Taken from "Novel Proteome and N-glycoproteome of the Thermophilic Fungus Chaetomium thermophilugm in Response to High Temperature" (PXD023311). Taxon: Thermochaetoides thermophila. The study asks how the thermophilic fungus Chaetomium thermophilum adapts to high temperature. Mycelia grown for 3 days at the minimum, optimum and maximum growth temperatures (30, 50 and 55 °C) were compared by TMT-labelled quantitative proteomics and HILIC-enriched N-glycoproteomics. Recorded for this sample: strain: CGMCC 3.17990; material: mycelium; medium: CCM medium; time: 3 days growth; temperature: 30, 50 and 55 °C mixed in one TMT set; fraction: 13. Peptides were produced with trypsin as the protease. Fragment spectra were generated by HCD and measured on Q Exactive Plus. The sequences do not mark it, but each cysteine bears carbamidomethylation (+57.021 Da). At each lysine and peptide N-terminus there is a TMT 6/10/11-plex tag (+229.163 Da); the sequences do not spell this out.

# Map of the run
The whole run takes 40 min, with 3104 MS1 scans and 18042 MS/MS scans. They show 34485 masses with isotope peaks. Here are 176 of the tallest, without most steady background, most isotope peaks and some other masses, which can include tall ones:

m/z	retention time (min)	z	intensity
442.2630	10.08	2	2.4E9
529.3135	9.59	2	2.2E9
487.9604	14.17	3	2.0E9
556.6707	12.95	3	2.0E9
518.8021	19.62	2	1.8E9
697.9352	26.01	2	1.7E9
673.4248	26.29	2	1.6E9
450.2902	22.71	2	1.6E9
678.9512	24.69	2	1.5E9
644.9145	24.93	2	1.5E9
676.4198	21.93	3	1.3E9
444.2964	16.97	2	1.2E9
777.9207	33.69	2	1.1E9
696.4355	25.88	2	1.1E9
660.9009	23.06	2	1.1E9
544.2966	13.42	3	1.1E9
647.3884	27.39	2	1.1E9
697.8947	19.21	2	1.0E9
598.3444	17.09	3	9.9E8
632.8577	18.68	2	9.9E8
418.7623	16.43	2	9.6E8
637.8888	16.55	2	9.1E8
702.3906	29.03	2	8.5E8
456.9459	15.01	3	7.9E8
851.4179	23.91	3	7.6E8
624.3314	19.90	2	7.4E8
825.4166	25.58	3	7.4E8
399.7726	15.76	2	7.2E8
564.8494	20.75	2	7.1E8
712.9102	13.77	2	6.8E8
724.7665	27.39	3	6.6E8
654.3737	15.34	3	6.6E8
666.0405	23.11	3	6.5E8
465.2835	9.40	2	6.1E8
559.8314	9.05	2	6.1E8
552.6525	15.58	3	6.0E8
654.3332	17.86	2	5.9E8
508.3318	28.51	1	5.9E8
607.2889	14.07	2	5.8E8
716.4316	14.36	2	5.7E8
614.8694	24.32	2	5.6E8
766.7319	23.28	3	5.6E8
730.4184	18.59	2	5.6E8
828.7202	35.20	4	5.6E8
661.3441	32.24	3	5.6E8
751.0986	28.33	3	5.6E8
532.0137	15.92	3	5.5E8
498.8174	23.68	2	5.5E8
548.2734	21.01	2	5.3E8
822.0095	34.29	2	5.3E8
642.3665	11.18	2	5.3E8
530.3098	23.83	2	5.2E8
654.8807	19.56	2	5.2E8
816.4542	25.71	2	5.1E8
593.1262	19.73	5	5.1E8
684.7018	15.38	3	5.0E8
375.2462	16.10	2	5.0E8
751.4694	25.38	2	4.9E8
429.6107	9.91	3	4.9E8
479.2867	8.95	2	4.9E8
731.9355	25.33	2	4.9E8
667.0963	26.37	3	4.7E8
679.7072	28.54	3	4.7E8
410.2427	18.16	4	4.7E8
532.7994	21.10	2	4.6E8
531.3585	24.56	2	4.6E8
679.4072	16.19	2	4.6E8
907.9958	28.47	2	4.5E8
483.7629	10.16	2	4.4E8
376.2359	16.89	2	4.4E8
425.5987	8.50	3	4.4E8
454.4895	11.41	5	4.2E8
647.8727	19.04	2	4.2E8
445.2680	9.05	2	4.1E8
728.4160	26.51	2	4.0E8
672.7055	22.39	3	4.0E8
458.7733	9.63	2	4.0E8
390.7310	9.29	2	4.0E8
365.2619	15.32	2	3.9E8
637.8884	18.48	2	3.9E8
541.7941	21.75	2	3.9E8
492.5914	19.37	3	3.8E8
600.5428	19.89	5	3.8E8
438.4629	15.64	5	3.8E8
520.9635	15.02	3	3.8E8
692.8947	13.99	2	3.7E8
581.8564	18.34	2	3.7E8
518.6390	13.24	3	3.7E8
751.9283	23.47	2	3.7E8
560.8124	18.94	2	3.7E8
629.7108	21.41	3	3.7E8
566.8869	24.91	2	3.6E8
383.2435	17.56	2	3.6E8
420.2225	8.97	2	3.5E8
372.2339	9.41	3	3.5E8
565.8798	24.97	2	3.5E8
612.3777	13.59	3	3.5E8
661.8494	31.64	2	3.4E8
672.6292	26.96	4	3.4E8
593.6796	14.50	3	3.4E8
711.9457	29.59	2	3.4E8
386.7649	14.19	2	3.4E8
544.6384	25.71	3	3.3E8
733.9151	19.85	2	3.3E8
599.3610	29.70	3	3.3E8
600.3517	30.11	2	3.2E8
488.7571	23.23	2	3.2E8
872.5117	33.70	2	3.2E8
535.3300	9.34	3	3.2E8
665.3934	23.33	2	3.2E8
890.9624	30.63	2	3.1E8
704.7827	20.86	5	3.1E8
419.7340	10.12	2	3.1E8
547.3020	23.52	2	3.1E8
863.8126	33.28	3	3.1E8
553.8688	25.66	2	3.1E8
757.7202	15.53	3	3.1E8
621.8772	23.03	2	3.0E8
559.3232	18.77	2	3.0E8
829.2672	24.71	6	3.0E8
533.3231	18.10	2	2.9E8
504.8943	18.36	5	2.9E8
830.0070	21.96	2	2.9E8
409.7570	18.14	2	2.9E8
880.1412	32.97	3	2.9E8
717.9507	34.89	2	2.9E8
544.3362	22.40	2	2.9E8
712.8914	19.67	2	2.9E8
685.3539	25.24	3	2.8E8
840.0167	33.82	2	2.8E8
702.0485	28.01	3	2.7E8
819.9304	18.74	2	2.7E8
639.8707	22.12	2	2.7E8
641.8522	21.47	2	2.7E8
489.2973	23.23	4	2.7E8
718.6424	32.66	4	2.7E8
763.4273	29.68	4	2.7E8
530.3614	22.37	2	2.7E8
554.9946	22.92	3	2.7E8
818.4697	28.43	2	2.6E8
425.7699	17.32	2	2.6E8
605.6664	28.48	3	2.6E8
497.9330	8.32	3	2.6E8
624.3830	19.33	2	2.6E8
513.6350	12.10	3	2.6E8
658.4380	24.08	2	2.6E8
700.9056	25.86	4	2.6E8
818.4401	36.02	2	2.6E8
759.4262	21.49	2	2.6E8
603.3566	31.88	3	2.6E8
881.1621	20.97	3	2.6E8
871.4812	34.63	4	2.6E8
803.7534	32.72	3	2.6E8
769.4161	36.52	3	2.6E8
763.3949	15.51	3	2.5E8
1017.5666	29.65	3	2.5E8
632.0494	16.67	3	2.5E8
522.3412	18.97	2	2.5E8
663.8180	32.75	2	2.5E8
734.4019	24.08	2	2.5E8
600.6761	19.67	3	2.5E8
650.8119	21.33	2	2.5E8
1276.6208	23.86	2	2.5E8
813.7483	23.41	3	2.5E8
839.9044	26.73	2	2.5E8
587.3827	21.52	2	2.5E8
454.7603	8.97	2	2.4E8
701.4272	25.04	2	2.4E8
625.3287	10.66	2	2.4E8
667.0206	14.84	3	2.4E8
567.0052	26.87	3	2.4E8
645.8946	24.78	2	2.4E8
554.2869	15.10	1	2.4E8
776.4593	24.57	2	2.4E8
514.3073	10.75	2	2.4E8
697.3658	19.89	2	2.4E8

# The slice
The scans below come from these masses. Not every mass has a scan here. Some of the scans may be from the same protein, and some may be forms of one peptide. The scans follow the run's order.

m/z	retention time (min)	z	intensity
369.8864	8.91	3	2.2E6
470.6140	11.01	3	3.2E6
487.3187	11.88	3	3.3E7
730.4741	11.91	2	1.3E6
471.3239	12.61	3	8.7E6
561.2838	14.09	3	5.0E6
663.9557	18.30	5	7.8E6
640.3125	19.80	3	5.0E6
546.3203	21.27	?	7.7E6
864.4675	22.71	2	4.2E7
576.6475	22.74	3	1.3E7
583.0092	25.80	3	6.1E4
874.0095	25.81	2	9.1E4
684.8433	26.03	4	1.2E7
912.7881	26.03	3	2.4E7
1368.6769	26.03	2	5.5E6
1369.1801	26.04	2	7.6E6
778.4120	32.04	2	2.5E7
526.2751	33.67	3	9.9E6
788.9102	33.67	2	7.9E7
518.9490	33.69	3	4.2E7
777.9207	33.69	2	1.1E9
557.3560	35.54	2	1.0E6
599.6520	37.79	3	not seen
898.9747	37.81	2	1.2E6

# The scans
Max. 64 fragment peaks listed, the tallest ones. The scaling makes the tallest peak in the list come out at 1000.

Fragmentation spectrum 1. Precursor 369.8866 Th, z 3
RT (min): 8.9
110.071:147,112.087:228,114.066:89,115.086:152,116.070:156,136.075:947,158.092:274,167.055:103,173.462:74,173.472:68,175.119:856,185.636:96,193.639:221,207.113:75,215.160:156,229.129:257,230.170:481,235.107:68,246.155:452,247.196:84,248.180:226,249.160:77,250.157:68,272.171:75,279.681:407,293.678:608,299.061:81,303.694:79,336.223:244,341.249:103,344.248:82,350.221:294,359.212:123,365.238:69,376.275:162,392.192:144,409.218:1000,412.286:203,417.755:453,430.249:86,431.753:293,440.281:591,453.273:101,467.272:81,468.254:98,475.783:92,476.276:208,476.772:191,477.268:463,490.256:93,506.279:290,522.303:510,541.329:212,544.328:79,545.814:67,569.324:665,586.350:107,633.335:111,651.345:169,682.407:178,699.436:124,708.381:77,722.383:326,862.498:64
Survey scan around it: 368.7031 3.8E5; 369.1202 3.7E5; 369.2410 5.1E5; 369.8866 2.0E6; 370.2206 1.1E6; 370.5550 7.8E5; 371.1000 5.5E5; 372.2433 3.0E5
What each peak is:
  175.12 y1 +R
  246.16 y2 +A
  409.22 y3 +Y
  522.30 y4 +L
  651.35 y5 +E
  722.38 y6 +A
  193.64 b1^2 +R
  586.35 b3 +AE
  293.68 b3^2
  699.44 b4 +L
  350.22 b4^2
  862.50 b5 +Y
  431.75 b5^2
  467.27 b6^2 +A
  158.09 y1-17
  229.13 y2-17
  392.19 y3-17
  633.34 y5-18
  440.28 b2-17
  569.32 b3-17
  682.41 b4-17
  207.11 int. YA-28
  235.11 int. YA
  112.09 imm. R-17
  136.08 imm. Y
  230.17 tag ion
Best match: RAELYAR - secure, 99%
Protein: Insecticidal crystal toxin domain-containing protein (CTHT_0001460, G0RZ25, Chaetomium thermophilum)

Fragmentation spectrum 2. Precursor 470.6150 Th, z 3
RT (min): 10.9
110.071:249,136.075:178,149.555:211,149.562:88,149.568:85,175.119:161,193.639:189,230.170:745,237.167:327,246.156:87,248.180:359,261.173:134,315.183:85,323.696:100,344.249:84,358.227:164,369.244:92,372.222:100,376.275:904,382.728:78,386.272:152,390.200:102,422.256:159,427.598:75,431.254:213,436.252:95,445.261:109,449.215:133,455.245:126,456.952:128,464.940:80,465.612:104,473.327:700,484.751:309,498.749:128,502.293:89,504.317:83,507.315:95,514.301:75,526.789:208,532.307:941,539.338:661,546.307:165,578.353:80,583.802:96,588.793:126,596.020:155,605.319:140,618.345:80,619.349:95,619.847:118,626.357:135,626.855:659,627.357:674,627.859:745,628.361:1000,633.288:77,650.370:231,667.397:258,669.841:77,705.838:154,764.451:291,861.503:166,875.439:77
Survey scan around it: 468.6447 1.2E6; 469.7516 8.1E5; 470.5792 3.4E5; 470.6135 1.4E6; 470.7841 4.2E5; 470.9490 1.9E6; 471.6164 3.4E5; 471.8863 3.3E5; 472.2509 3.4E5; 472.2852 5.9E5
What each peak is:
  376.28 y1 +K
  539.34 y2 +Y
  667.40 y3 +Q
  764.45 y4 +P
  382.73 y4^2
  861.50 y5 +P
  431.25 y5^2
  386.27 b1 +R
  193.64 b1^2
  323.70 b3^2 +YP
  372.22 b4^2 +P
  436.25 b5^2 +Q
  650.37 y3-17
  532.31 b2-17
  315.18 b3-17^2
  464.94 prec-17^3
  136.08 imm. Y
  230.17 tag ion
Best match: RYPPQYK - secure, 99%
Protein: Uncharacterized protein (CTHT_0052320, G0SDM6, Chaetomium thermophilum)

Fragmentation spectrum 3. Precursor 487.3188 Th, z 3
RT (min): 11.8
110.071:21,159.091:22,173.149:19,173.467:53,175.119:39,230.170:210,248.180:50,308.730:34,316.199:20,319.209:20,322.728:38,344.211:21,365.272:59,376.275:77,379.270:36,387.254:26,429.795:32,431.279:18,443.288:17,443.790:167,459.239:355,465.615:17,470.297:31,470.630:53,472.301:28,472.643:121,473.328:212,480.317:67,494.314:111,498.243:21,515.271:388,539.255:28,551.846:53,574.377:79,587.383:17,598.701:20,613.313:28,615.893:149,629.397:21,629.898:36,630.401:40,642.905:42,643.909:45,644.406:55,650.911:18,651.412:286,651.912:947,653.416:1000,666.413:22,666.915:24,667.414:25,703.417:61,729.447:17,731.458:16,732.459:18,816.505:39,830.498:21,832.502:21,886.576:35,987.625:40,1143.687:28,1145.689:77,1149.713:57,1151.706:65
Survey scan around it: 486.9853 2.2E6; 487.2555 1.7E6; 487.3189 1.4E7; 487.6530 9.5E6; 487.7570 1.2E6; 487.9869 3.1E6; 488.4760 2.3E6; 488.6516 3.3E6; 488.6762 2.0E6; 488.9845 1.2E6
What each peak is:
  376.28 y1 +K
  473.33 y2 +P
  574.38 y3 +T
  703.42 y4 +E
  816.51 y5 +I
  587.38 y6^2 +K
  322.73 b2^2 +GK
  379.27 b3^2 +I
  886.58 b4 +E
  443.79 b4^2
  987.63 b5 +T
  494.31 b5^2
  230.17 tag ion
Best match: GKIETPK - secure, 99%
Protein: phenylalanine--tRNA ligase (CTHT_0024970, G0S5P2, Chaetomium thermophilum)

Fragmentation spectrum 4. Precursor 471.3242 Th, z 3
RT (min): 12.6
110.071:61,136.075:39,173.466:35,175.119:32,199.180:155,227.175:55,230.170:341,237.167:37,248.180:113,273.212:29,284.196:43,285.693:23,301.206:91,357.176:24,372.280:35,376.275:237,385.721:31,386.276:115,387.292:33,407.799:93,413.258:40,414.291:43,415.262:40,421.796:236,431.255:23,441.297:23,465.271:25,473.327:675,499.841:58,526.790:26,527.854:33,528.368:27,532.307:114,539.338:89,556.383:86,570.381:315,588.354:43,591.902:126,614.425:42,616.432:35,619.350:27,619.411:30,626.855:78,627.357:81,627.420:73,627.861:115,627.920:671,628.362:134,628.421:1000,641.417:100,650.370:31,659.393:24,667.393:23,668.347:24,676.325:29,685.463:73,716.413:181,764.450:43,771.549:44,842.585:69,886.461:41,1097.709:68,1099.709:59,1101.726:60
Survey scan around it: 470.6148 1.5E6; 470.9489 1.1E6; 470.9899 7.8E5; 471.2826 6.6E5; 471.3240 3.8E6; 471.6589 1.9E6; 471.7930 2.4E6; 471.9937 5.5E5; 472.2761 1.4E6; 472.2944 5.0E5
What each peak is:
  376.28 y1 +K
  473.33 y2 +P
  237.17 y2^2
  570.38 y3 +P
  285.69 y3^2
  641.42 y4 +A
  499.84 y5^2 +K
  556.38 y6^2 +L
  301.21 b1 +A
  414.29 b2 +L
  771.55 b3 +K
  386.28 b3^2
  842.59 b4 +A
  421.80 b4^2
  273.21 a1
  230.17 tag ion
Best match: ALKAPPK - secure, 99%
Protein: Putative cytochrome c oxidase assembly protein (CTHT_0043040, G0SAP7, Chaetomium thermophilum)

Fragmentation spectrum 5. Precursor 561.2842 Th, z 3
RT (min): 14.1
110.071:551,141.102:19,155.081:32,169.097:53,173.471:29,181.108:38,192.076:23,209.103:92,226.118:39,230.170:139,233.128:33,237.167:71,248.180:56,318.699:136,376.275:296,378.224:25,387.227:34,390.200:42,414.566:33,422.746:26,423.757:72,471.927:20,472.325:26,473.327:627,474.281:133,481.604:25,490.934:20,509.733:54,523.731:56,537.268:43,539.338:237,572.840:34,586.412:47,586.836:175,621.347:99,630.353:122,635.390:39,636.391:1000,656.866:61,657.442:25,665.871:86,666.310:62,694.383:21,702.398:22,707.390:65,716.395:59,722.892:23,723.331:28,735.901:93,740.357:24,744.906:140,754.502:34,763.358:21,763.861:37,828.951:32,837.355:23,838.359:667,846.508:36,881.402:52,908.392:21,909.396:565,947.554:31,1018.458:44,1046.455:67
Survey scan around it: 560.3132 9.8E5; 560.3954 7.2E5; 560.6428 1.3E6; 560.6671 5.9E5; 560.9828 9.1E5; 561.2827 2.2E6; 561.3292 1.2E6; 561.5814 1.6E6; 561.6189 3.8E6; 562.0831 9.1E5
What each peak is:
  376.28 y1 +K
  539.34 y2 +Y
  636.39 y3 +P
  318.70 y3^2
  387.23 y4^2 +H
  422.75 y5^2 +A
  390.20 b1 +C
  537.27 b2 +F
  666.31 b3 +E
  723.33 b4 +G
  838.36 b5 +D
  909.40 b6 +A
  1046.46 b7 +H
  523.73 b7^2
  881.40 a6
  1018.46 a7
  181.11 int. AH-28
  209.10 int. AH
  110.07 imm. H
  230.17 tag ion
Best match: CFEGDAHPYK - secure, 99%
Protein: Large ribosomal subunit protein uL13m (CTHT_0071380, G0SFM5, Chaetomium thermophilum)

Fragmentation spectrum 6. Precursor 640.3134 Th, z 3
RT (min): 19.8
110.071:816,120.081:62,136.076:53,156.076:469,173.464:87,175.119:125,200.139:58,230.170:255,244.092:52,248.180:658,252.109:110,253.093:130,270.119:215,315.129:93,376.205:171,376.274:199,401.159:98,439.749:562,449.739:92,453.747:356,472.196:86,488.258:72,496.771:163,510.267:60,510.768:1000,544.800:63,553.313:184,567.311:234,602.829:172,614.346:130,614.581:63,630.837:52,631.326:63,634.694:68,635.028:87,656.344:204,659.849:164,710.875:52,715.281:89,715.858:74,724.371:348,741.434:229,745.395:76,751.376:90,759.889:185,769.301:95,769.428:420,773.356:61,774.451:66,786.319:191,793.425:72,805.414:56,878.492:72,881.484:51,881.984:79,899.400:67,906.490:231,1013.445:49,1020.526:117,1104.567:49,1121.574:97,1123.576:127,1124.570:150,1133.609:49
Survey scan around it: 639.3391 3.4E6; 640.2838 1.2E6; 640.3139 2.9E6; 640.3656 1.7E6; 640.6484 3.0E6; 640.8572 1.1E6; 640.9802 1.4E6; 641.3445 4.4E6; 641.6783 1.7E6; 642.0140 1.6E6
What each peak is:
  156.08 y1 +H
  270.12 y2 +N
  401.16 y3 +M
  472.20 y4 +A
  715.28 y6 +NE
  786.32 y7 +A
  899.40 y8 +I
  1013.45 y9 +N
  656.34 b4
  769.43 b5 +L
  906.49 b6 +H
  453.75 b6^2
  1020.53 b7 +N
  510.77 b7^2
  1133.61 b8 +I
  567.31 b8^2
  602.83 b9^2 +A
  659.85 b10^2 +N
  724.37 b11^2 +E
  759.89 b12^2 +A
  252.11 y2-18
  253.09 y2-17
  715.86 b11-17^2
  751.38 b12-17^2
  741.43 a5
  878.49 a6
  244.09 int. NE
  315.13 int. ANE
  110.07 imm. H
  230.17 tag ion
Best match: Q(-nh3)DISLHNIANEAMNH - favoured, 70%
Protein: Amidophosphoribosyltransferase (CTHT_0062440, G0SE51, Chaetomium thermophilum), if the peptide is right

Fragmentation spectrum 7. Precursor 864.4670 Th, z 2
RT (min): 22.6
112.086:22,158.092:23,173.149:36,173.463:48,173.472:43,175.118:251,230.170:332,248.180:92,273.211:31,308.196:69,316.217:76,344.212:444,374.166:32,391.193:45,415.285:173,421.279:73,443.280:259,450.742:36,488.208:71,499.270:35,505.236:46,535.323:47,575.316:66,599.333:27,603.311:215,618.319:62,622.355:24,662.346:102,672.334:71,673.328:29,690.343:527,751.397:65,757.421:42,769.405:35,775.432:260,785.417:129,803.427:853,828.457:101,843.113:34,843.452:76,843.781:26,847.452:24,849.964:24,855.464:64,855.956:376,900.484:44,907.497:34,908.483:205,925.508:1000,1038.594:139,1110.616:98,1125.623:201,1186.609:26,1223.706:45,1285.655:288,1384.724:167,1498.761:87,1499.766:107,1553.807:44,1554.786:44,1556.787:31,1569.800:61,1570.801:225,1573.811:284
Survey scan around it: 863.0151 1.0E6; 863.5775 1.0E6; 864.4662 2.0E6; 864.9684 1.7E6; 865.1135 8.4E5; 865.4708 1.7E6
What each peak is:
  175.12 y1 +R
  391.19 y3 +SE
  505.24 y4 +N
  618.32 y5 +I
  828.46 y7 +PI
  925.51 y8 +P
  1038.59 y9 +L
  1125.62 y10 +S
  1285.66 y11 +C
  1384.72 y12 +V
  344.21 b1 +N
  443.28 b2 +V
  603.31 b3 +C
  690.34 b4 +S
  803.43 b5 +L
  900.48 b6 +P
  1110.62 b8 +PI
  1223.71 b9 +I
  1553.81 b12 +NSE
  158.09 y1-17
  374.17 y3-17
  488.21 y4-17
  907.50 y8-18
  908.48 y8-17
  672.33 b4-18
  785.42 b5-18
  316.22 a1
  415.29 a2
  575.32 a3
  662.35 a4
  775.43 a5
  855.46 prec-18^2
  855.96 prec-17^2
  308.20 int. LPP
  421.28 int. LPPI
  535.32 int. PPIIN
  622.36 int. PPIINS
  112.09 imm. R-17
  230.17 tag ion
Best match: NVCSLPPIINSER - secure, 99%
Protein: phenylalanine--tRNA ligase (CTHT_0024970, G0S5P2, Chaetomium thermophilum)

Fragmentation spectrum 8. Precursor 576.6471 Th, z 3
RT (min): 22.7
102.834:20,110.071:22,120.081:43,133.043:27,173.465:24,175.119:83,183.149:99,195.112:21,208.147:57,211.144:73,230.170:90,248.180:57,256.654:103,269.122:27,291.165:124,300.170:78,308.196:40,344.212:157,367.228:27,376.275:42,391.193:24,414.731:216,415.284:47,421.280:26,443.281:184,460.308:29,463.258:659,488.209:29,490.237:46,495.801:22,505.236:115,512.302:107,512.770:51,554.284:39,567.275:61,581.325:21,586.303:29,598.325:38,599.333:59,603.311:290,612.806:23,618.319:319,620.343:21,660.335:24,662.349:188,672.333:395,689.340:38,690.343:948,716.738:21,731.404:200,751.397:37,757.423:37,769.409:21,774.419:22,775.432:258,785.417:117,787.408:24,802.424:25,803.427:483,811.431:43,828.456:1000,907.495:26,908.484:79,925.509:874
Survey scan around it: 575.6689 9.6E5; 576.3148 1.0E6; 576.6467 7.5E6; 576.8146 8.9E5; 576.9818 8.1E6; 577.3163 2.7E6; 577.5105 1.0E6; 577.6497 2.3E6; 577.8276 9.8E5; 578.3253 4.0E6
The same neutral mass as scan 7, at another charge and at about the same time. The peaks in common include scan 7's b4, b5, y1, y3, y4, y5, y7 and y8.
What each peak is:
  175.12 y1 +R
  391.19 y3 +SE
  505.24 y4 +N
  618.32 y5 +I
  731.40 y6 +I
  828.46 y7 +P
  414.73 y7^2
  925.51 y8 +P
  463.26 y8^2
  344.21 b1 +N
  443.28 b2 +V
  603.31 b3 +C
  690.34 b4 +S
  803.43 b5 +L
  488.21 y4-17
  811.43 y7-17
  907.50 y8-18
  908.48 y8-17
  672.33 b4-18
  785.42 b5-18
  415.28 a2
  662.35 a4
  775.43 a5
  183.15 int. LP-28
  195.11 int. PP
  211.14 int. LP
  308.20 int. LPP
  421.28 int. LPPI
  133.04 imm. C(cam)
  230.17 tag ion
Best match: NVCSLPPIINSER - secure, 99%
Protein: phenylalanine--tRNA ligase (CTHT_0024970, G0S5P2, Chaetomium thermophilum)

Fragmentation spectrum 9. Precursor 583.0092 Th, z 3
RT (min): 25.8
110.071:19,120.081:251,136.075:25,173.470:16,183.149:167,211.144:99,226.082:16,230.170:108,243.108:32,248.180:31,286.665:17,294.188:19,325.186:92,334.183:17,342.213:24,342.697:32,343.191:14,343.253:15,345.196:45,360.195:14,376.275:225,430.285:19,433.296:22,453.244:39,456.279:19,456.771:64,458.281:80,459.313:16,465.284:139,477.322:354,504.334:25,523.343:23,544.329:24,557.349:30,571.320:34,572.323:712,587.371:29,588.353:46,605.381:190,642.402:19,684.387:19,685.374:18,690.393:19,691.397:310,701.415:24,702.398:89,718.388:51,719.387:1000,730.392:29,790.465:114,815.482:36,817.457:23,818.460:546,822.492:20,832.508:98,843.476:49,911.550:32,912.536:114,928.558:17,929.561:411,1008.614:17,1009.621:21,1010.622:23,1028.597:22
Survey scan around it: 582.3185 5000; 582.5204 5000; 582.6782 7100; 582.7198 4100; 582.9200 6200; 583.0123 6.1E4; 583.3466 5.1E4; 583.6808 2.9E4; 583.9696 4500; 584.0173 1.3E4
What each peak is:
  376.28 y1 +K
  477.32 y2 +T
  605.38 y3 +Q
  832.51 y5 +LN
  929.56 y6 +P
  465.28 y6^2
  588.35 y8^2 +FV
  345.20 b1 +D
  458.28 b2 +I
  572.32 b3 +N
  719.39 b4 +F
  818.46 b5 +V
  1028.60 b7 +PL
  459.31 y2-18
  587.37 y3-18
  294.19 y3-18^2
  701.42 y4-18
  702.40 y4-17
  815.48 y5-17
  911.55 y6-18
  912.54 y6-17
  456.28 y6-18^2
  456.77 y6-17^2
  1010.62 y7-18
  430.29 a2
  544.33 a3
  691.40 a4
  790.47 a5
  183.15 int. PL-28
  211.14 int. PL
  243.11 int. NQ
  325.19 int. PLN
  453.24 int. PLNQ
  120.08 imm. F
  230.17 tag ion
Best match: DINFVPLNQTK - secure, 99%
Protein: phenylalanine--tRNA ligase (CTHT_0024970, G0S5P2, Chaetomium thermophilum)

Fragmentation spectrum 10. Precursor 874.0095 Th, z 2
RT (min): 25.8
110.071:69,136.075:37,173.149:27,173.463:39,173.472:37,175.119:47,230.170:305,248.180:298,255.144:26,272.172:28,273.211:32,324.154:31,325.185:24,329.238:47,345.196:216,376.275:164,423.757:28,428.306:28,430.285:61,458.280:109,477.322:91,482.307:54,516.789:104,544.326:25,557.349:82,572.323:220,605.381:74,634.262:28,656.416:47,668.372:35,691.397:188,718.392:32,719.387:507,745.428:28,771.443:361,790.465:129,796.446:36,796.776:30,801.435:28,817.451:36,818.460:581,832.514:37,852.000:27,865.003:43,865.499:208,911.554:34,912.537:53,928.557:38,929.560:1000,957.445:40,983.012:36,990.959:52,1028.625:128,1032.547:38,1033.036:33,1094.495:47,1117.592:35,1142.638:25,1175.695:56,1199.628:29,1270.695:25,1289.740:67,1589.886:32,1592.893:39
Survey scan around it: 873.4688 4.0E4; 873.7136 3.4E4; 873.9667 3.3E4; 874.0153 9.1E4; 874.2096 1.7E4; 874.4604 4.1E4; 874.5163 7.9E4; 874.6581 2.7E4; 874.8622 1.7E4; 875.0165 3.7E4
Same neutral mass as scan 9, at another charge and at about the same time. Recurring here: that scan's b3, b4, b5, y1, y2, y3, y5 and y6.
What each peak is:
  376.28 y1 +K
  477.32 y2 +T
  605.38 y3 +Q
  832.51 y5 +LN
  929.56 y6 +P
  1028.63 y7 +V
  1175.70 y8 +F
  1289.74 y9 +N
  345.20 b1 +D
  458.28 b2 +I
  572.32 b3 +N
  719.39 b4 +F
  818.46 b5 +V
  1142.64 b8 +PLN
  1270.70 b9 +Q
  911.55 y6-18
  912.54 y6-17
  801.44 b5-17
  430.29 a2
  544.33 a3
  691.40 a4
  790.47 a5
  865.00 prec-18^2
  865.50 prec-17^2
  325.19 int. PLN
  230.17 tag ion
Best match: DINFVPLNQTK - secure, 99%
Protein: phenylalanine--tRNA ligase (CTHT_0024970, G0S5P2, Chaetomium thermophilum)

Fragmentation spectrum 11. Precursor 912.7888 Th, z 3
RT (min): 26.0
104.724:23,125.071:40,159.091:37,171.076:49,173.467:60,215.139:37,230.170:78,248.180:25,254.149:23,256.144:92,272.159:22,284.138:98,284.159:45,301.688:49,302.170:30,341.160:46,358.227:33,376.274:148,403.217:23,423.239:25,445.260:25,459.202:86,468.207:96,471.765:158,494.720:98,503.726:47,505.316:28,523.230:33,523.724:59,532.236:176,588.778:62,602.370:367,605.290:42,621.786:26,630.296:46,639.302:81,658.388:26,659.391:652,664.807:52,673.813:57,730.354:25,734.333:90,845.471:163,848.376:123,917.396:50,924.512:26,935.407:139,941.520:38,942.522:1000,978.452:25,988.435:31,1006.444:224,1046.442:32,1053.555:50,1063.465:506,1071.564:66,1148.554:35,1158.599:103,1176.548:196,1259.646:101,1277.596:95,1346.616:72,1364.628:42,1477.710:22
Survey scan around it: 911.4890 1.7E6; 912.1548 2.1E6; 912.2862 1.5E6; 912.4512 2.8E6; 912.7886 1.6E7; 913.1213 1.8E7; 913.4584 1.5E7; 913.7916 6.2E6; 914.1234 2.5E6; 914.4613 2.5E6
What each peak is:
  376.27 y1 +K
  505.32 y2 +E
  602.37 y3 +P
  301.69 y3^2
  659.39 y4 +G
  845.47 y5 +W
  423.24 y5^2
  942.52 y6 +P
  471.77 y6^2
  1071.56 y7 +E
  1158.60 y8 +S
  1259.65 y9 +T
  358.23 b1 +Q
  445.26 b2 +S
  605.29 b3 +C
  734.33 b4 +E
  848.38 b5 +N
  935.41 b6 +S
  1006.44 b7 +A
  1063.47 b8 +G
  1176.55 b9 +L
  1277.60 b10 +T
  1364.63 b11 +S
  1477.71 b12 +L
  924.51 y6-18
  1053.56 y7-18
  917.40 b6-18
  988.44 b7-18
  1046.44 b8-17
  1346.62 b11-18
  978.45 a7
  1148.55 a9
  215.14 int. LT
  254.15 int. GLT-18
  256.14 int. PW-28
  272.16 int. GLT
  284.14 int. PW
  284.16 int. LTS-18
  302.17 int. LTS
  341.16 int. PWG
  403.22 int. TSLT
  159.09 imm. W
  230.17 tag ion
Best match: QSCENSAGLTSLTSEPWGPEK - secure, 99%
Protein: Uncharacterized protein (CTHT_0052320, G0SDM6, Chaetomium thermophilum)

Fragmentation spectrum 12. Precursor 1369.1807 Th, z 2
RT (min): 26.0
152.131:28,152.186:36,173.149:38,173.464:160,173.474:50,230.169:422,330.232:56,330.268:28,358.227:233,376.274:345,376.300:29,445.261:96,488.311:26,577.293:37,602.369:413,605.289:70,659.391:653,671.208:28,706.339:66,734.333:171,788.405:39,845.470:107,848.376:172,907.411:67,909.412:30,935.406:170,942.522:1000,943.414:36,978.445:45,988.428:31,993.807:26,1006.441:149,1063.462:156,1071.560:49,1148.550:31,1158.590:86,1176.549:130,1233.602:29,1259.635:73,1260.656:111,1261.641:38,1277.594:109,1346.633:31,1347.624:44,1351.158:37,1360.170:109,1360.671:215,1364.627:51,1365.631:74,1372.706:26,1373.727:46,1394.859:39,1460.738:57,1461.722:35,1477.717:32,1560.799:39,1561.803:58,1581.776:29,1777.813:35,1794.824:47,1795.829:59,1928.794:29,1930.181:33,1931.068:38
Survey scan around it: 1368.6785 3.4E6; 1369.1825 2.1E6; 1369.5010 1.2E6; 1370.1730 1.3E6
What each peak is:
  376.27 y1 +K
  602.37 y3 +PE
  659.39 y4 +G
  845.47 y5 +W
  942.52 y6 +P
  1071.56 y7 +E
  1158.59 y8 +S
  1259.64 y9 +T
  1560.80 y12 +TSL
  358.23 b1 +Q
  445.26 b2 +S
  605.29 b3 +C
  734.33 b4 +E
  848.38 b5 +N
  935.41 b6 +S
  1006.44 b7 +A
  1063.46 b8 +G
  1176.55 b9 +L
  1277.59 b10 +T
  1364.63 b11 +S
  1477.72 b12 +L
  1794.82 b15 +TSE
  988.43 b7-18
  1777.81 b15-17
  330.23 a1
  577.29 a3
  706.34 a4
  907.41 a6
  978.45 a7
  1148.55 a9
  1360.17 prec-17^2
  230.17 tag ion
  1360.67 prec-17^2 13C
  1365.63 b11 13C
  1561.80 y12 13C
  1795.83 b15 13C
Best match: QSCENSAGLTSLTSEPWGPEK via the M+1 peak - secure, 99%
Protein: Uncharacterized protein (CTHT_0052320, G0SDM6, Chaetomium thermophilum)

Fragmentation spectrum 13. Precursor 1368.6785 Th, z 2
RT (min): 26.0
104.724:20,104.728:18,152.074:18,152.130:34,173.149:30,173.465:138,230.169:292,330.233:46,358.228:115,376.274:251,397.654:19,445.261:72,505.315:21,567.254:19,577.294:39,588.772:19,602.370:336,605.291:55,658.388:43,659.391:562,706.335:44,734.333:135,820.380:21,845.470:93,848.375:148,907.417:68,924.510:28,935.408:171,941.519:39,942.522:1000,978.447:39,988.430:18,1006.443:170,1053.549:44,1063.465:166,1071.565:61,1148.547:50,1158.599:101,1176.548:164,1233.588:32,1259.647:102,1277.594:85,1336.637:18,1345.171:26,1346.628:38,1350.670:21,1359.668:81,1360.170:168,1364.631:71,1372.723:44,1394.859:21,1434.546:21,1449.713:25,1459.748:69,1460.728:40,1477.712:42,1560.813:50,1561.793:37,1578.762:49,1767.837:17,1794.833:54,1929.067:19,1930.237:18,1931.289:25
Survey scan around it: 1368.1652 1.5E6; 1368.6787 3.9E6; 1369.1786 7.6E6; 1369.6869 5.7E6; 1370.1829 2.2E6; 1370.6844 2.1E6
Same neutral mass as scan 11, at another charge and at about the same time. Shared peaks include that scan's y2, y3, y4, y5, y6, y7, y8 and y9.
What each peak is:
  376.27 y1 +K
  505.32 y2 +E
  602.37 y3 +P
  659.39 y4 +G
  845.47 y5 +W
  942.52 y6 +P
  1071.57 y7 +E
  1158.60 y8 +S
  1259.65 y9 +T
  1372.72 y10 +L
  1459.75 y11 +S
  1560.81 y12 +T
  358.23 b1 +Q
  445.26 b2 +S
  605.29 b3 +C
  734.33 b4 +E
  848.38 b5 +N
  935.41 b6 +S
  1006.44 b7 +A
  1063.47 b8 +G
  1176.55 b9 +L
  1277.59 b10 +T
  1364.63 b11 +S
  1477.71 b12 +L
  1578.76 b13 +T
  1794.83 b15 +SE
  924.51 y6-18
  1053.55 y7-18
  988.43 b7-18
  1346.63 b11-18
  330.23 a1
  577.29 a3
  706.34 a4
  820.38 a5
  907.42 a6
  978.45 a7
  1148.55 a9
  1336.64 a11
  1449.71 a12
  1359.67 prec-18^2
  1360.17 prec-17^2
  567.25 int. PWGPE
  230.17 tag ion
Best match: QSCENSAGLTSLTSEPWGPEK - secure, 99%
Protein: Uncharacterized protein (CTHT_0052320, G0SDM6, Chaetomium thermophilum)

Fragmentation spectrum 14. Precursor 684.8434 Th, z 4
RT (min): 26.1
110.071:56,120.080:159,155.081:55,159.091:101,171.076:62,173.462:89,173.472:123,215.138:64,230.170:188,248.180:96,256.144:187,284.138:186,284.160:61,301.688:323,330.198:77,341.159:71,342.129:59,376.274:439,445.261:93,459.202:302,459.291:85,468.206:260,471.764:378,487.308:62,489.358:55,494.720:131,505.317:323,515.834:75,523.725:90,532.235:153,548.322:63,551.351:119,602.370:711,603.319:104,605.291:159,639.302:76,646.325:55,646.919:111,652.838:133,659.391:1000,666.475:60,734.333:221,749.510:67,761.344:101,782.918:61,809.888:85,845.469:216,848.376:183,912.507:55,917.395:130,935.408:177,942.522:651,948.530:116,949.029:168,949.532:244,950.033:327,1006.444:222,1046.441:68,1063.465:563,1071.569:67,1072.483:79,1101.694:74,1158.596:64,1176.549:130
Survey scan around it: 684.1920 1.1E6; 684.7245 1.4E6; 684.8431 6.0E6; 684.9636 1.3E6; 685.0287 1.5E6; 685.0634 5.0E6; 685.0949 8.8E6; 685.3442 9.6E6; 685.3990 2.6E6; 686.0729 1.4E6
Same neutral mass as scan 11, in a different charge state and at about the same time. Recurring here: that scan's y3, y3^2, y4, y5, y6, y6^2, y7 and y8.
What each peak is:
  376.27 y1 +K
  505.32 y2 +E
  602.37 y3 +P
  301.69 y3^2
  659.39 y4 +G
  330.20 y4^2
  845.47 y5 +W
  942.52 y6 +P
  471.76 y6^2
  1071.57 y7 +E
  1158.60 y8 +S
  445.26 b2 +QS
  605.29 b3 +C
  734.33 b4 +E
  848.38 b5 +N
  935.41 b6 +S
  1006.44 b7 +A
  1063.47 b8 +G
  1176.55 b9 +L
  487.31 y2-18
  917.40 b6-18
  1046.44 b8-17
  155.08 int. GP
  215.14 int. LT
  256.14 int. PW-28
  284.14 int. PW
  341.16 int. PWG
  159.09 imm. W
  230.17 tag ion
Best match: QSCENSAGLTSLTSEPWGPEK - secure, 99%
Protein: Uncharacterized protein (CTHT_0052320, G0SDM6, Chaetomium thermophilum)

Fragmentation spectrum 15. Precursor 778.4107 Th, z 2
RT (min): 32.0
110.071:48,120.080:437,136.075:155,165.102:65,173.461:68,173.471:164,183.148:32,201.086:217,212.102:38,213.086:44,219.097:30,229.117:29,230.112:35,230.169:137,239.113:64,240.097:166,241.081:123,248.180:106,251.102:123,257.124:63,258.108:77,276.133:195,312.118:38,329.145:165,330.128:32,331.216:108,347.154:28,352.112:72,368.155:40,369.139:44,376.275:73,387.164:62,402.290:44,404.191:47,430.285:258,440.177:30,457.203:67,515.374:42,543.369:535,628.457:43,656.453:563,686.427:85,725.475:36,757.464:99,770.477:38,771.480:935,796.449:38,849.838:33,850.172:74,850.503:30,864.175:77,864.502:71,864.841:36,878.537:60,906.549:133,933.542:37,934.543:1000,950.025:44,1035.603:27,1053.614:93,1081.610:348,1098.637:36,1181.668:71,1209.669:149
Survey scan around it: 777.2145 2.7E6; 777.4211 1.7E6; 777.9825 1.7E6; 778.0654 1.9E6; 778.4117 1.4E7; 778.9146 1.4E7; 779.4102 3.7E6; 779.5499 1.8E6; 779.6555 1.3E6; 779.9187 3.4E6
What each peak is:
  219.10 y2 +EA
  347.15 y3 +Q
  331.22 b1 +T
  430.29 b2 +V
  543.37 b3 +L
  656.45 b4 +L
  771.48 b5 +N(deam)
  934.54 b6 +Y
  1081.61 b7 +F
  1209.67 b8 +Q
  201.09 y2-18
  329.15 y3-18
  330.13 y3-17
  457.20 y4-18
  402.29 a2
  515.37 a3
  628.46 a4
  906.55 a6
  1053.61 a7
  1181.67 a8
  229.12 int. LN(deam)
  230.11 int. QE-28
  240.10 int. QE-18
  257.12 int. QQ
  258.11 int. QE
  276.13 int. FQ
  404.19 int. FQQ
  120.08 imm. F
  136.08 imm. Y
  230.17 tag ion
Best match: TVLLN(deam)YFQQEA - secure, 99%
Protein: 40S ribosomal protein S12 (CTHT_0070080, G0SHH9, Chaetomium thermophilum)

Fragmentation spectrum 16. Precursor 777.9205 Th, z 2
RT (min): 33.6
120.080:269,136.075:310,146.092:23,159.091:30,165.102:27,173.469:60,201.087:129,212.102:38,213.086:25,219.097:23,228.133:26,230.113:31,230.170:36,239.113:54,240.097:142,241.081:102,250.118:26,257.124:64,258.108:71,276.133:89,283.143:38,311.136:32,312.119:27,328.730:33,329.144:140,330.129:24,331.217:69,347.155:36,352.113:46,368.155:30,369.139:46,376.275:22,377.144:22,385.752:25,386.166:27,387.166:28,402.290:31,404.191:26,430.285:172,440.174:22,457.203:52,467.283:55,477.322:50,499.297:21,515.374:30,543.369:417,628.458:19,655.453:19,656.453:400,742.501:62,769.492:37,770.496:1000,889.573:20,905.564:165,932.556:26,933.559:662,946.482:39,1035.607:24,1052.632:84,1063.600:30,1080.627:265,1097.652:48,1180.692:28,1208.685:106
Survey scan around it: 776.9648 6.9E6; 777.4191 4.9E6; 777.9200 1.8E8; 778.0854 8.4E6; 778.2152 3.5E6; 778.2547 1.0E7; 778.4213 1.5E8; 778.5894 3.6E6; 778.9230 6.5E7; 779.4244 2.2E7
Compared with scan 15, this peptide measures about 0.98 Da lighter. Shared peaks include that scan's b1, b2, b3, b4, y2 and y3. Shifted by that mass: that scan's b5 to 770.50, b6 to 933.56, b7 to 1080.63, b8 to 1208.69.
What each peak is:
  219.10 y2 +EA
  347.16 y3 +Q
  331.22 b1 +T
  430.29 b2 +V
  543.37 b3 +L
  656.45 b4 +L
  770.50 b5 +N
  933.56 b6 +Y
  1080.63 b7 +F
  1208.69 b8 +Q
  201.09 y2-18
  329.14 y3-18
  330.13 y3-17
  457.20 y4-18
  1063.60 b7-17
  402.29 a2
  515.37 a3
  628.46 a4
  742.50 a5
  905.56 a6
  1052.63 a7
  1180.69 a8
  228.13 int. LN
  230.11 int. QE-28
  240.10 int. QE-18
  257.12 int. QQ
  258.11 int. QE
  276.13 int. FQ
  283.14 int. YF-28
  311.14 int. YF
  368.16 int. QQE-18
  386.17 int. QQE
  404.19 int. FQQ
  120.08 imm. F
  136.08 imm. Y
  230.17 tag ion
Best match: TVLLNYFQQEA - secure, 99%
Protein: 40S ribosomal protein S12 (CTHT_0070080, G0SHH9, Chaetomium thermophilum)

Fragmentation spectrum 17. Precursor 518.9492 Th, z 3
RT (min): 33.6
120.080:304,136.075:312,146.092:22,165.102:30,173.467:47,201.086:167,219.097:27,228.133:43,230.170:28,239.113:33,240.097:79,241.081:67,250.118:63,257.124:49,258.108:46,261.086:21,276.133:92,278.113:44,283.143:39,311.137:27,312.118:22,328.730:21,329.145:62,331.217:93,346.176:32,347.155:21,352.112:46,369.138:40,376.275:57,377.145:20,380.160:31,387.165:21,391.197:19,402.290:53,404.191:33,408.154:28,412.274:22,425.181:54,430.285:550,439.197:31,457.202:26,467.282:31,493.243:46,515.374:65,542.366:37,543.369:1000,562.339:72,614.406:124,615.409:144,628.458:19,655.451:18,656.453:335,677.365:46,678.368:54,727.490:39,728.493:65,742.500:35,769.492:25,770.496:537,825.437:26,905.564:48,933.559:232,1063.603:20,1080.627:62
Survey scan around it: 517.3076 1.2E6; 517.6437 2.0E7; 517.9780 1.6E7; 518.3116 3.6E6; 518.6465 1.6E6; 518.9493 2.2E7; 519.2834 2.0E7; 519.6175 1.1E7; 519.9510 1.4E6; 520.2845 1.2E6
The same neutral mass as scan 16, at another charge and at about the same time. Recurring here: that scan's b2, b3, b4, b5, b6, b7, y2 and y3.
What each peak is:
  219.10 y2 +EA
  347.16 y3 +Q
  331.22 b1 +T
  430.29 b2 +V
  543.37 b3 +L
  656.45 b4 +L
  770.50 b5 +N
  933.56 b6 +Y
  1080.63 b7 +F
  201.09 y2-18
  329.15 y3-18
  457.20 y4-18
  412.27 b2-18
  1063.60 b7-17
  402.29 a2
  515.37 a3
  628.46 a4
  742.50 a5
  905.56 a6
  228.13 int. LN
  240.10 int. QE-18
  250.12 int. NY-28
  257.12 int. QQ
  258.11 int. QE
  276.13 int. FQ
  278.11 int. NY
  283.14 int. YF-28
  311.14 int. YF
  391.20 int. LNY
  404.19 int. FQQ
  425.18 int. NYF
  439.20 int. YFQ
  120.08 imm. F
  136.08 imm. Y
  230.17 tag ion
Best match: TVLLNYFQQEA - secure, 99%
Protein: 40S ribosomal protein S12 (CTHT_0070080, G0SHH9, Chaetomium thermophilum)
Another precursor seems to contribute: SLLAIFDGEK [z=3] - y1 376.28, y3 562.34, b4 614.41, y4 677.37, b5 727.49

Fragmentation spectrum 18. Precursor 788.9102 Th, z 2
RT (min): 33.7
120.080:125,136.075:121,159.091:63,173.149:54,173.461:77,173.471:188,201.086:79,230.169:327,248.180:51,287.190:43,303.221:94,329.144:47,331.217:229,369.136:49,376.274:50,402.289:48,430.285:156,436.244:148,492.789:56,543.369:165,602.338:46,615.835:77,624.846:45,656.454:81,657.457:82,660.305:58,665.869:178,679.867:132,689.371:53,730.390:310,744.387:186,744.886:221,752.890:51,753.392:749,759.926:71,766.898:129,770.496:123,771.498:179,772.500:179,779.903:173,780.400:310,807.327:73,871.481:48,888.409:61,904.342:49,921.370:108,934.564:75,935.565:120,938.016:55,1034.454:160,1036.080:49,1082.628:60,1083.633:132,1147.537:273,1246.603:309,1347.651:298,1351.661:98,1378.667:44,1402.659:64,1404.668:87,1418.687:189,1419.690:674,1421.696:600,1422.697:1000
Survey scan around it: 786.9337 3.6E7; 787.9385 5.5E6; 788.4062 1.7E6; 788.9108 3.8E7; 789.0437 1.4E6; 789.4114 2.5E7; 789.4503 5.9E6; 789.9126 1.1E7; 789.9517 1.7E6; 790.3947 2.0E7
Relative to scan 16, the neutral mass is about 21.98 Da heavier. The peaks in common include that scan's b1, b2, b3, b4 and b5. Shifted by that mass: scan 16's y3 to 369.14.
What each peak is:
  369.14 y3 +QE(na)A
  807.33 y6 +YFQ
  921.37 y7 +N
  1034.45 y8 +L
  1147.54 y9 +L
  1246.60 y10 +V
  331.22 b1 +T
  430.29 b2 +V
  543.37 b3 +L
  656.45 b4 +L
  770.50 b5 +N
  904.34 y7-17
  303.22 a1
  402.29 a2
  779.90 prec-18^2
  780.40 prec-17^2
  120.08 imm. F
  136.08 imm. Y
  230.17 tag ion
Best match: TVLLNYFQQEA + a sodium ion in place of a proton (+21.982 Da) (site open) - probable, 90%
Protein: 40S ribosomal protein S12 (CTHT_0070080, G0SHH9, Chaetomium thermophilum)

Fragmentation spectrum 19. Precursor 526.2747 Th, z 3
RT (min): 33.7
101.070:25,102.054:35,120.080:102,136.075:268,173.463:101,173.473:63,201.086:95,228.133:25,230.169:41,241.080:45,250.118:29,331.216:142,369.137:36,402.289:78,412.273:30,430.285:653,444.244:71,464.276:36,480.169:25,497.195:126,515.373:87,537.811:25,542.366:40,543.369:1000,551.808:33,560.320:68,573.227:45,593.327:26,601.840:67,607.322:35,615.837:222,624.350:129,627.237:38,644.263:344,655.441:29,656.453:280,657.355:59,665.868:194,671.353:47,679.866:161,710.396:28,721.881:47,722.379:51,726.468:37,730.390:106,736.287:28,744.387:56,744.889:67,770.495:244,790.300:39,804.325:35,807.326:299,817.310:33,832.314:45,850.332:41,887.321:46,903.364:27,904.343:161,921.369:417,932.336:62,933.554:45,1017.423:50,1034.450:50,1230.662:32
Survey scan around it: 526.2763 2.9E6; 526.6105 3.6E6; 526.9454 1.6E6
The same neutral mass as scan 18, at another charge and at about the same time. Shared peaks include scan 18's b2, b3, b4, b5, y3, y6, y7 and y8.
What each peak is:
  241.08 y2 +E(na)A
  369.14 y3 +Q
  497.20 y4 +Q
  644.26 y5 +F
  807.33 y6 +Y
  921.37 y7 +N
  1034.45 y8 +L
  331.22 b1 +T
  430.29 b2 +V
  543.37 b3 +L
  656.45 b4 +L
  770.50 b5 +N
  933.55 b6 +Y
  480.17 y4-17
  627.24 y5-17
  790.30 y6-17
  903.36 y7-18
  904.34 y7-17
  1017.42 y8-17
  412.27 b2-18
  402.29 a2
  515.37 a3
  228.13 int. LN
  101.07 imm. Q
  120.08 imm. F
  136.08 imm. Y
  230.17 tag ion
Best match: TVLLNYFQQEA plus a sodium ion in place of a proton (+21.982 Da), site not determined - probable, 90%
Protein: 40S ribosomal protein S12 (CTHT_0070080, G0SHH9, Chaetomium thermophilum)

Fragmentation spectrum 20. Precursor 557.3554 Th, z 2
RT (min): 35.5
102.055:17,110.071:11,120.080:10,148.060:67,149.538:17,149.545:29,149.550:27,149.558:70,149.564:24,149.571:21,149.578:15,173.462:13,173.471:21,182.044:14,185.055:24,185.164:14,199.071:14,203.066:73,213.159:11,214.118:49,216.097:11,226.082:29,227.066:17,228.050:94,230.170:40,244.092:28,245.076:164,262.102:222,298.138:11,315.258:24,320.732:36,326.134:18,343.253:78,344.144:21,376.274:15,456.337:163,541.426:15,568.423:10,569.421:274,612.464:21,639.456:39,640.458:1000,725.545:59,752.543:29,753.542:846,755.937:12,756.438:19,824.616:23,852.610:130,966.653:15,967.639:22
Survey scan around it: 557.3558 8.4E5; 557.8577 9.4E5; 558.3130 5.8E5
What each peak is:
  148.06 y1 +E
  262.10 y2 +N
  343.25 b1 +I
  456.34 b2 +L
  569.42 b3 +I
  640.46 b4 +A
  753.54 b5 +L
  852.61 b6 +V
  966.65 b7 +N
  244.09 y2-18
  245.08 y2-17
  344.14 y3-17
  315.26 a1
  541.43 a3
  612.46 a4
  725.55 a5
  824.62 a6
  185.16 int. LV-28
  213.16 int. LV
  214.12 int. VN
  102.06 imm. E
  230.17 tag ion
Best match: ILIALVNE - secure, 99%
Protein: Uncharacterized protein (CTHT_0039860, G0S8P4, Chaetomium thermophilum)

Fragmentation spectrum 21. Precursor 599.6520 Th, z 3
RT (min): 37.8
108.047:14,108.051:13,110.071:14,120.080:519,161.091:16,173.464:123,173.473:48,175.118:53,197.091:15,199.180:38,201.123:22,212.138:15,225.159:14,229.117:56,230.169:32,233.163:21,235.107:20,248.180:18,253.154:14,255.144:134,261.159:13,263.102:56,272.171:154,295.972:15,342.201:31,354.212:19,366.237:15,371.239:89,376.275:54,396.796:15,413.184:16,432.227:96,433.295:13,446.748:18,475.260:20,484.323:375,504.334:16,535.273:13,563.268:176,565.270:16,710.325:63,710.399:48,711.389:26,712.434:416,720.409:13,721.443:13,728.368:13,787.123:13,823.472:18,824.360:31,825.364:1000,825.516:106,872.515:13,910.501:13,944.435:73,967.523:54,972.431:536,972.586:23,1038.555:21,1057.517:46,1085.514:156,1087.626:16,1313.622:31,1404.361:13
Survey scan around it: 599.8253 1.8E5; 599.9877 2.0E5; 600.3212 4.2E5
What each peak is:
  175.12 y1 +R
  272.17 y2 +P
  371.24 y3 +V
  484.32 y4 +I
  712.43 y6 +ID
  825.52 y7 +L
  972.59 y8 +F
  432.23 b2 +SD
  563.27 b3 +M
  825.36 b5 +FD
  972.43 b6 +F
  1085.51 b7 +L
  1313.62 b9 +ID
  255.14 y2-17
  354.21 y3-17
  535.27 a3
  944.44 a6
  1057.52 a7
  201.12 int. ID-28
  229.12 int. ID
  233.16 int. FL-28
  235.11 int. FD-28
  261.16 int. FL
  263.10 int. FD
  342.20 int. LID
  120.08 imm. F
  230.17 tag ion
Best match: SDMFDFLIDIVPR - secure, 99%
Protein: Core Histone H2A/H2B/H3 domain-containing protein (CTHT_0022520, G0S4E4, Chaetomium thermophilum)
Another precursor seems to contribute: WFFISGAAA [z=2] - y2 161.09, b4 823.47, b5 910.50, b6 967.52, b7 1038.56

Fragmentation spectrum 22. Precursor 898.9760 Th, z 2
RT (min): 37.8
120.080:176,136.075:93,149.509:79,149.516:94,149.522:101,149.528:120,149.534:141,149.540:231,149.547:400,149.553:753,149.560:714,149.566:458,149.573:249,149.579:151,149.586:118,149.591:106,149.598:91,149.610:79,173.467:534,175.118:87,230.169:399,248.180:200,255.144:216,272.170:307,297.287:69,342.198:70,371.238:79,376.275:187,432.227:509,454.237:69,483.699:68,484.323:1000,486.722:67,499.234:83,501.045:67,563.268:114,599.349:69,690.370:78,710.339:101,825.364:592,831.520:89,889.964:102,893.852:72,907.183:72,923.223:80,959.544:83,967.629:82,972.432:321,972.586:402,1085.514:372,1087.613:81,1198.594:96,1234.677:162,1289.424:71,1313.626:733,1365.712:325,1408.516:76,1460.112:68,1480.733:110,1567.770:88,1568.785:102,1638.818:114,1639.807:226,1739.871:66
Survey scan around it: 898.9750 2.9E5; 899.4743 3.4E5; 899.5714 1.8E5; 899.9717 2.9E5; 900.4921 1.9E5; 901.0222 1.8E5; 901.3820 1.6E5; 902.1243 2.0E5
Same neutral mass as scan 21, in a different charge state and at about the same time. Shared peaks include that scan's b6, b7, b9, y1, y2, y3, y4 and y8.
What each peak is:
  175.12 y1 +R
  272.17 y2 +P
  371.24 y3 +V
  484.32 y4 +I
  599.35 y5 +D
  972.59 y8 +FLI
  1087.61 y9 +D
  1234.68 y10 +F
  1365.71 y11 +M
  1480.73 y12 +D
  432.23 b2 +SD
  563.27 b3 +M
  710.34 b4 +F
  825.36 b5 +D
  972.43 b6 +F
  1085.51 b7 +L
  1198.59 b8 +I
  1313.63 b9 +D
  255.14 y2-17
  889.96 prec-18^2
  342.20 int. LID
  120.08 imm. F
  230.17 tag ion
Best match: SDMFDFLIDIVPR - secure, 99%
Protein: Core Histone H2A/H2B/H3 domain-containing protein (CTHT_0022520, G0S4E4, Chaetomium thermophilum)

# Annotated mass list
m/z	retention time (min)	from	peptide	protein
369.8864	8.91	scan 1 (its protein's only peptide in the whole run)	RAELYAR	Insecticidal crystal toxin domain-containing protein (G0RZ25) (rests on one peptide)
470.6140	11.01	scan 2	RYPPQYK	Uncharacterized protein (G0SDM6)
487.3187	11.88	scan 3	GKIETPK	phenylalanine--tRNA ligase (G0S5P2)
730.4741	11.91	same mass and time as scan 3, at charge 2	GKIETPK	phenylalanine--tRNA ligase (G0S5P2)
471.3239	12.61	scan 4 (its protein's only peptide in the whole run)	ALKAPPK	Putative cytochrome c oxidase assembly protein (G0SAP7) (rests on one peptide)
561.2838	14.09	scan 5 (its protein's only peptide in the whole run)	CFEGDAHPYK	Large ribosomal subunit protein uL13m (G0SFM5) (rests on one peptide)
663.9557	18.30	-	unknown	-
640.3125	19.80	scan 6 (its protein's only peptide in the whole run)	Q(-nh3)DISLHNIANEAMNH (uncertain)	Amidophosphoribosyltransferase (G0SE51), if the peptide is right (rests on one peptide)
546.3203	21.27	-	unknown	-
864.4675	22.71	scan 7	NVCSLPPIINSER	phenylalanine--tRNA ligase (G0S5P2)
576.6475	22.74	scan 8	NVCSLPPIINSER	phenylalanine--tRNA ligase (G0S5P2)
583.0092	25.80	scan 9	DINFVPLNQTK	phenylalanine--tRNA ligase (G0S5P2)
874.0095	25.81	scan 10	DINFVPLNQTK	phenylalanine--tRNA ligase (G0S5P2)
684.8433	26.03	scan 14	QSCENSAGLTSLTSEPWGPEK	Uncharacterized protein (G0SDM6)
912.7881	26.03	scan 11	QSCENSAGLTSLTSEPWGPEK	Uncharacterized protein (G0SDM6)
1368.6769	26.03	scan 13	QSCENSAGLTSLTSEPWGPEK	Uncharacterized protein (G0SDM6)
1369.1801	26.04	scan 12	QSCENSAGLTSLTSEPWGPEK via the M+1 peak	Uncharacterized protein (G0SDM6)
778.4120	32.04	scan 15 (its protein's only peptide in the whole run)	TVLLN(deam)YFQQEA	40S ribosomal protein S12 (G0SHH9) (rests on one peptide)
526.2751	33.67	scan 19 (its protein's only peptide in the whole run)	TVLLNYFQQEA, carrying a sodium ion in place of a proton (+21.982 Da) at an undetermined site	40S ribosomal protein S12 (G0SHH9) (rests on one peptide)
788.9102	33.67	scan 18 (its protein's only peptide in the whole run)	TVLLNYFQQEA with a sodium ion in place of a proton (+21.982 Da) (unlocalised)	40S ribosomal protein S12 (G0SHH9) (rests on one peptide)
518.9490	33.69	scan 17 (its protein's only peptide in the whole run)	TVLLNYFQQEA	40S ribosomal protein S12 (G0SHH9) (rests on one peptide)
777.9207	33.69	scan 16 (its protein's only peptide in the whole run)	TVLLNYFQQEA	40S ribosomal protein S12 (G0SHH9) (rests on one peptide)
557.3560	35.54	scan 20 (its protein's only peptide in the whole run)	ILIALVNE	Uncharacterized protein (G0S8P4) (rests on one peptide)
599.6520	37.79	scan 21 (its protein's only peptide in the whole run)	SDMFDFLIDIVPR	Core Histone H2A/H2B/H3 domain-containing protein (G0S4E4) (rests on one peptide)
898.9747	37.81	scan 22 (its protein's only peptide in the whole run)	SDMFDFLIDIVPR	Core Histone H2A/H2B/H3 domain-containing protein (G0S4E4) (rests on one peptide)

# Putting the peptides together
- Scans 2, 11, 12, 13 and 14: 2 peptides of Uncharacterized protein (CTHT_0052320, G0SDM6, Chaetomium thermophilum). These scans cover residues 132-138 and 293-313 of its 318 residues.
- Scans 3, 7, 8, 9 and 10: 3 peptides of phenylalanine--tRNA ligase (CTHT_0024970, G0S5P2, Chaetomium thermophilum). These scans cover residues 79-85, 171-181 and 220-232 of its 604 residues.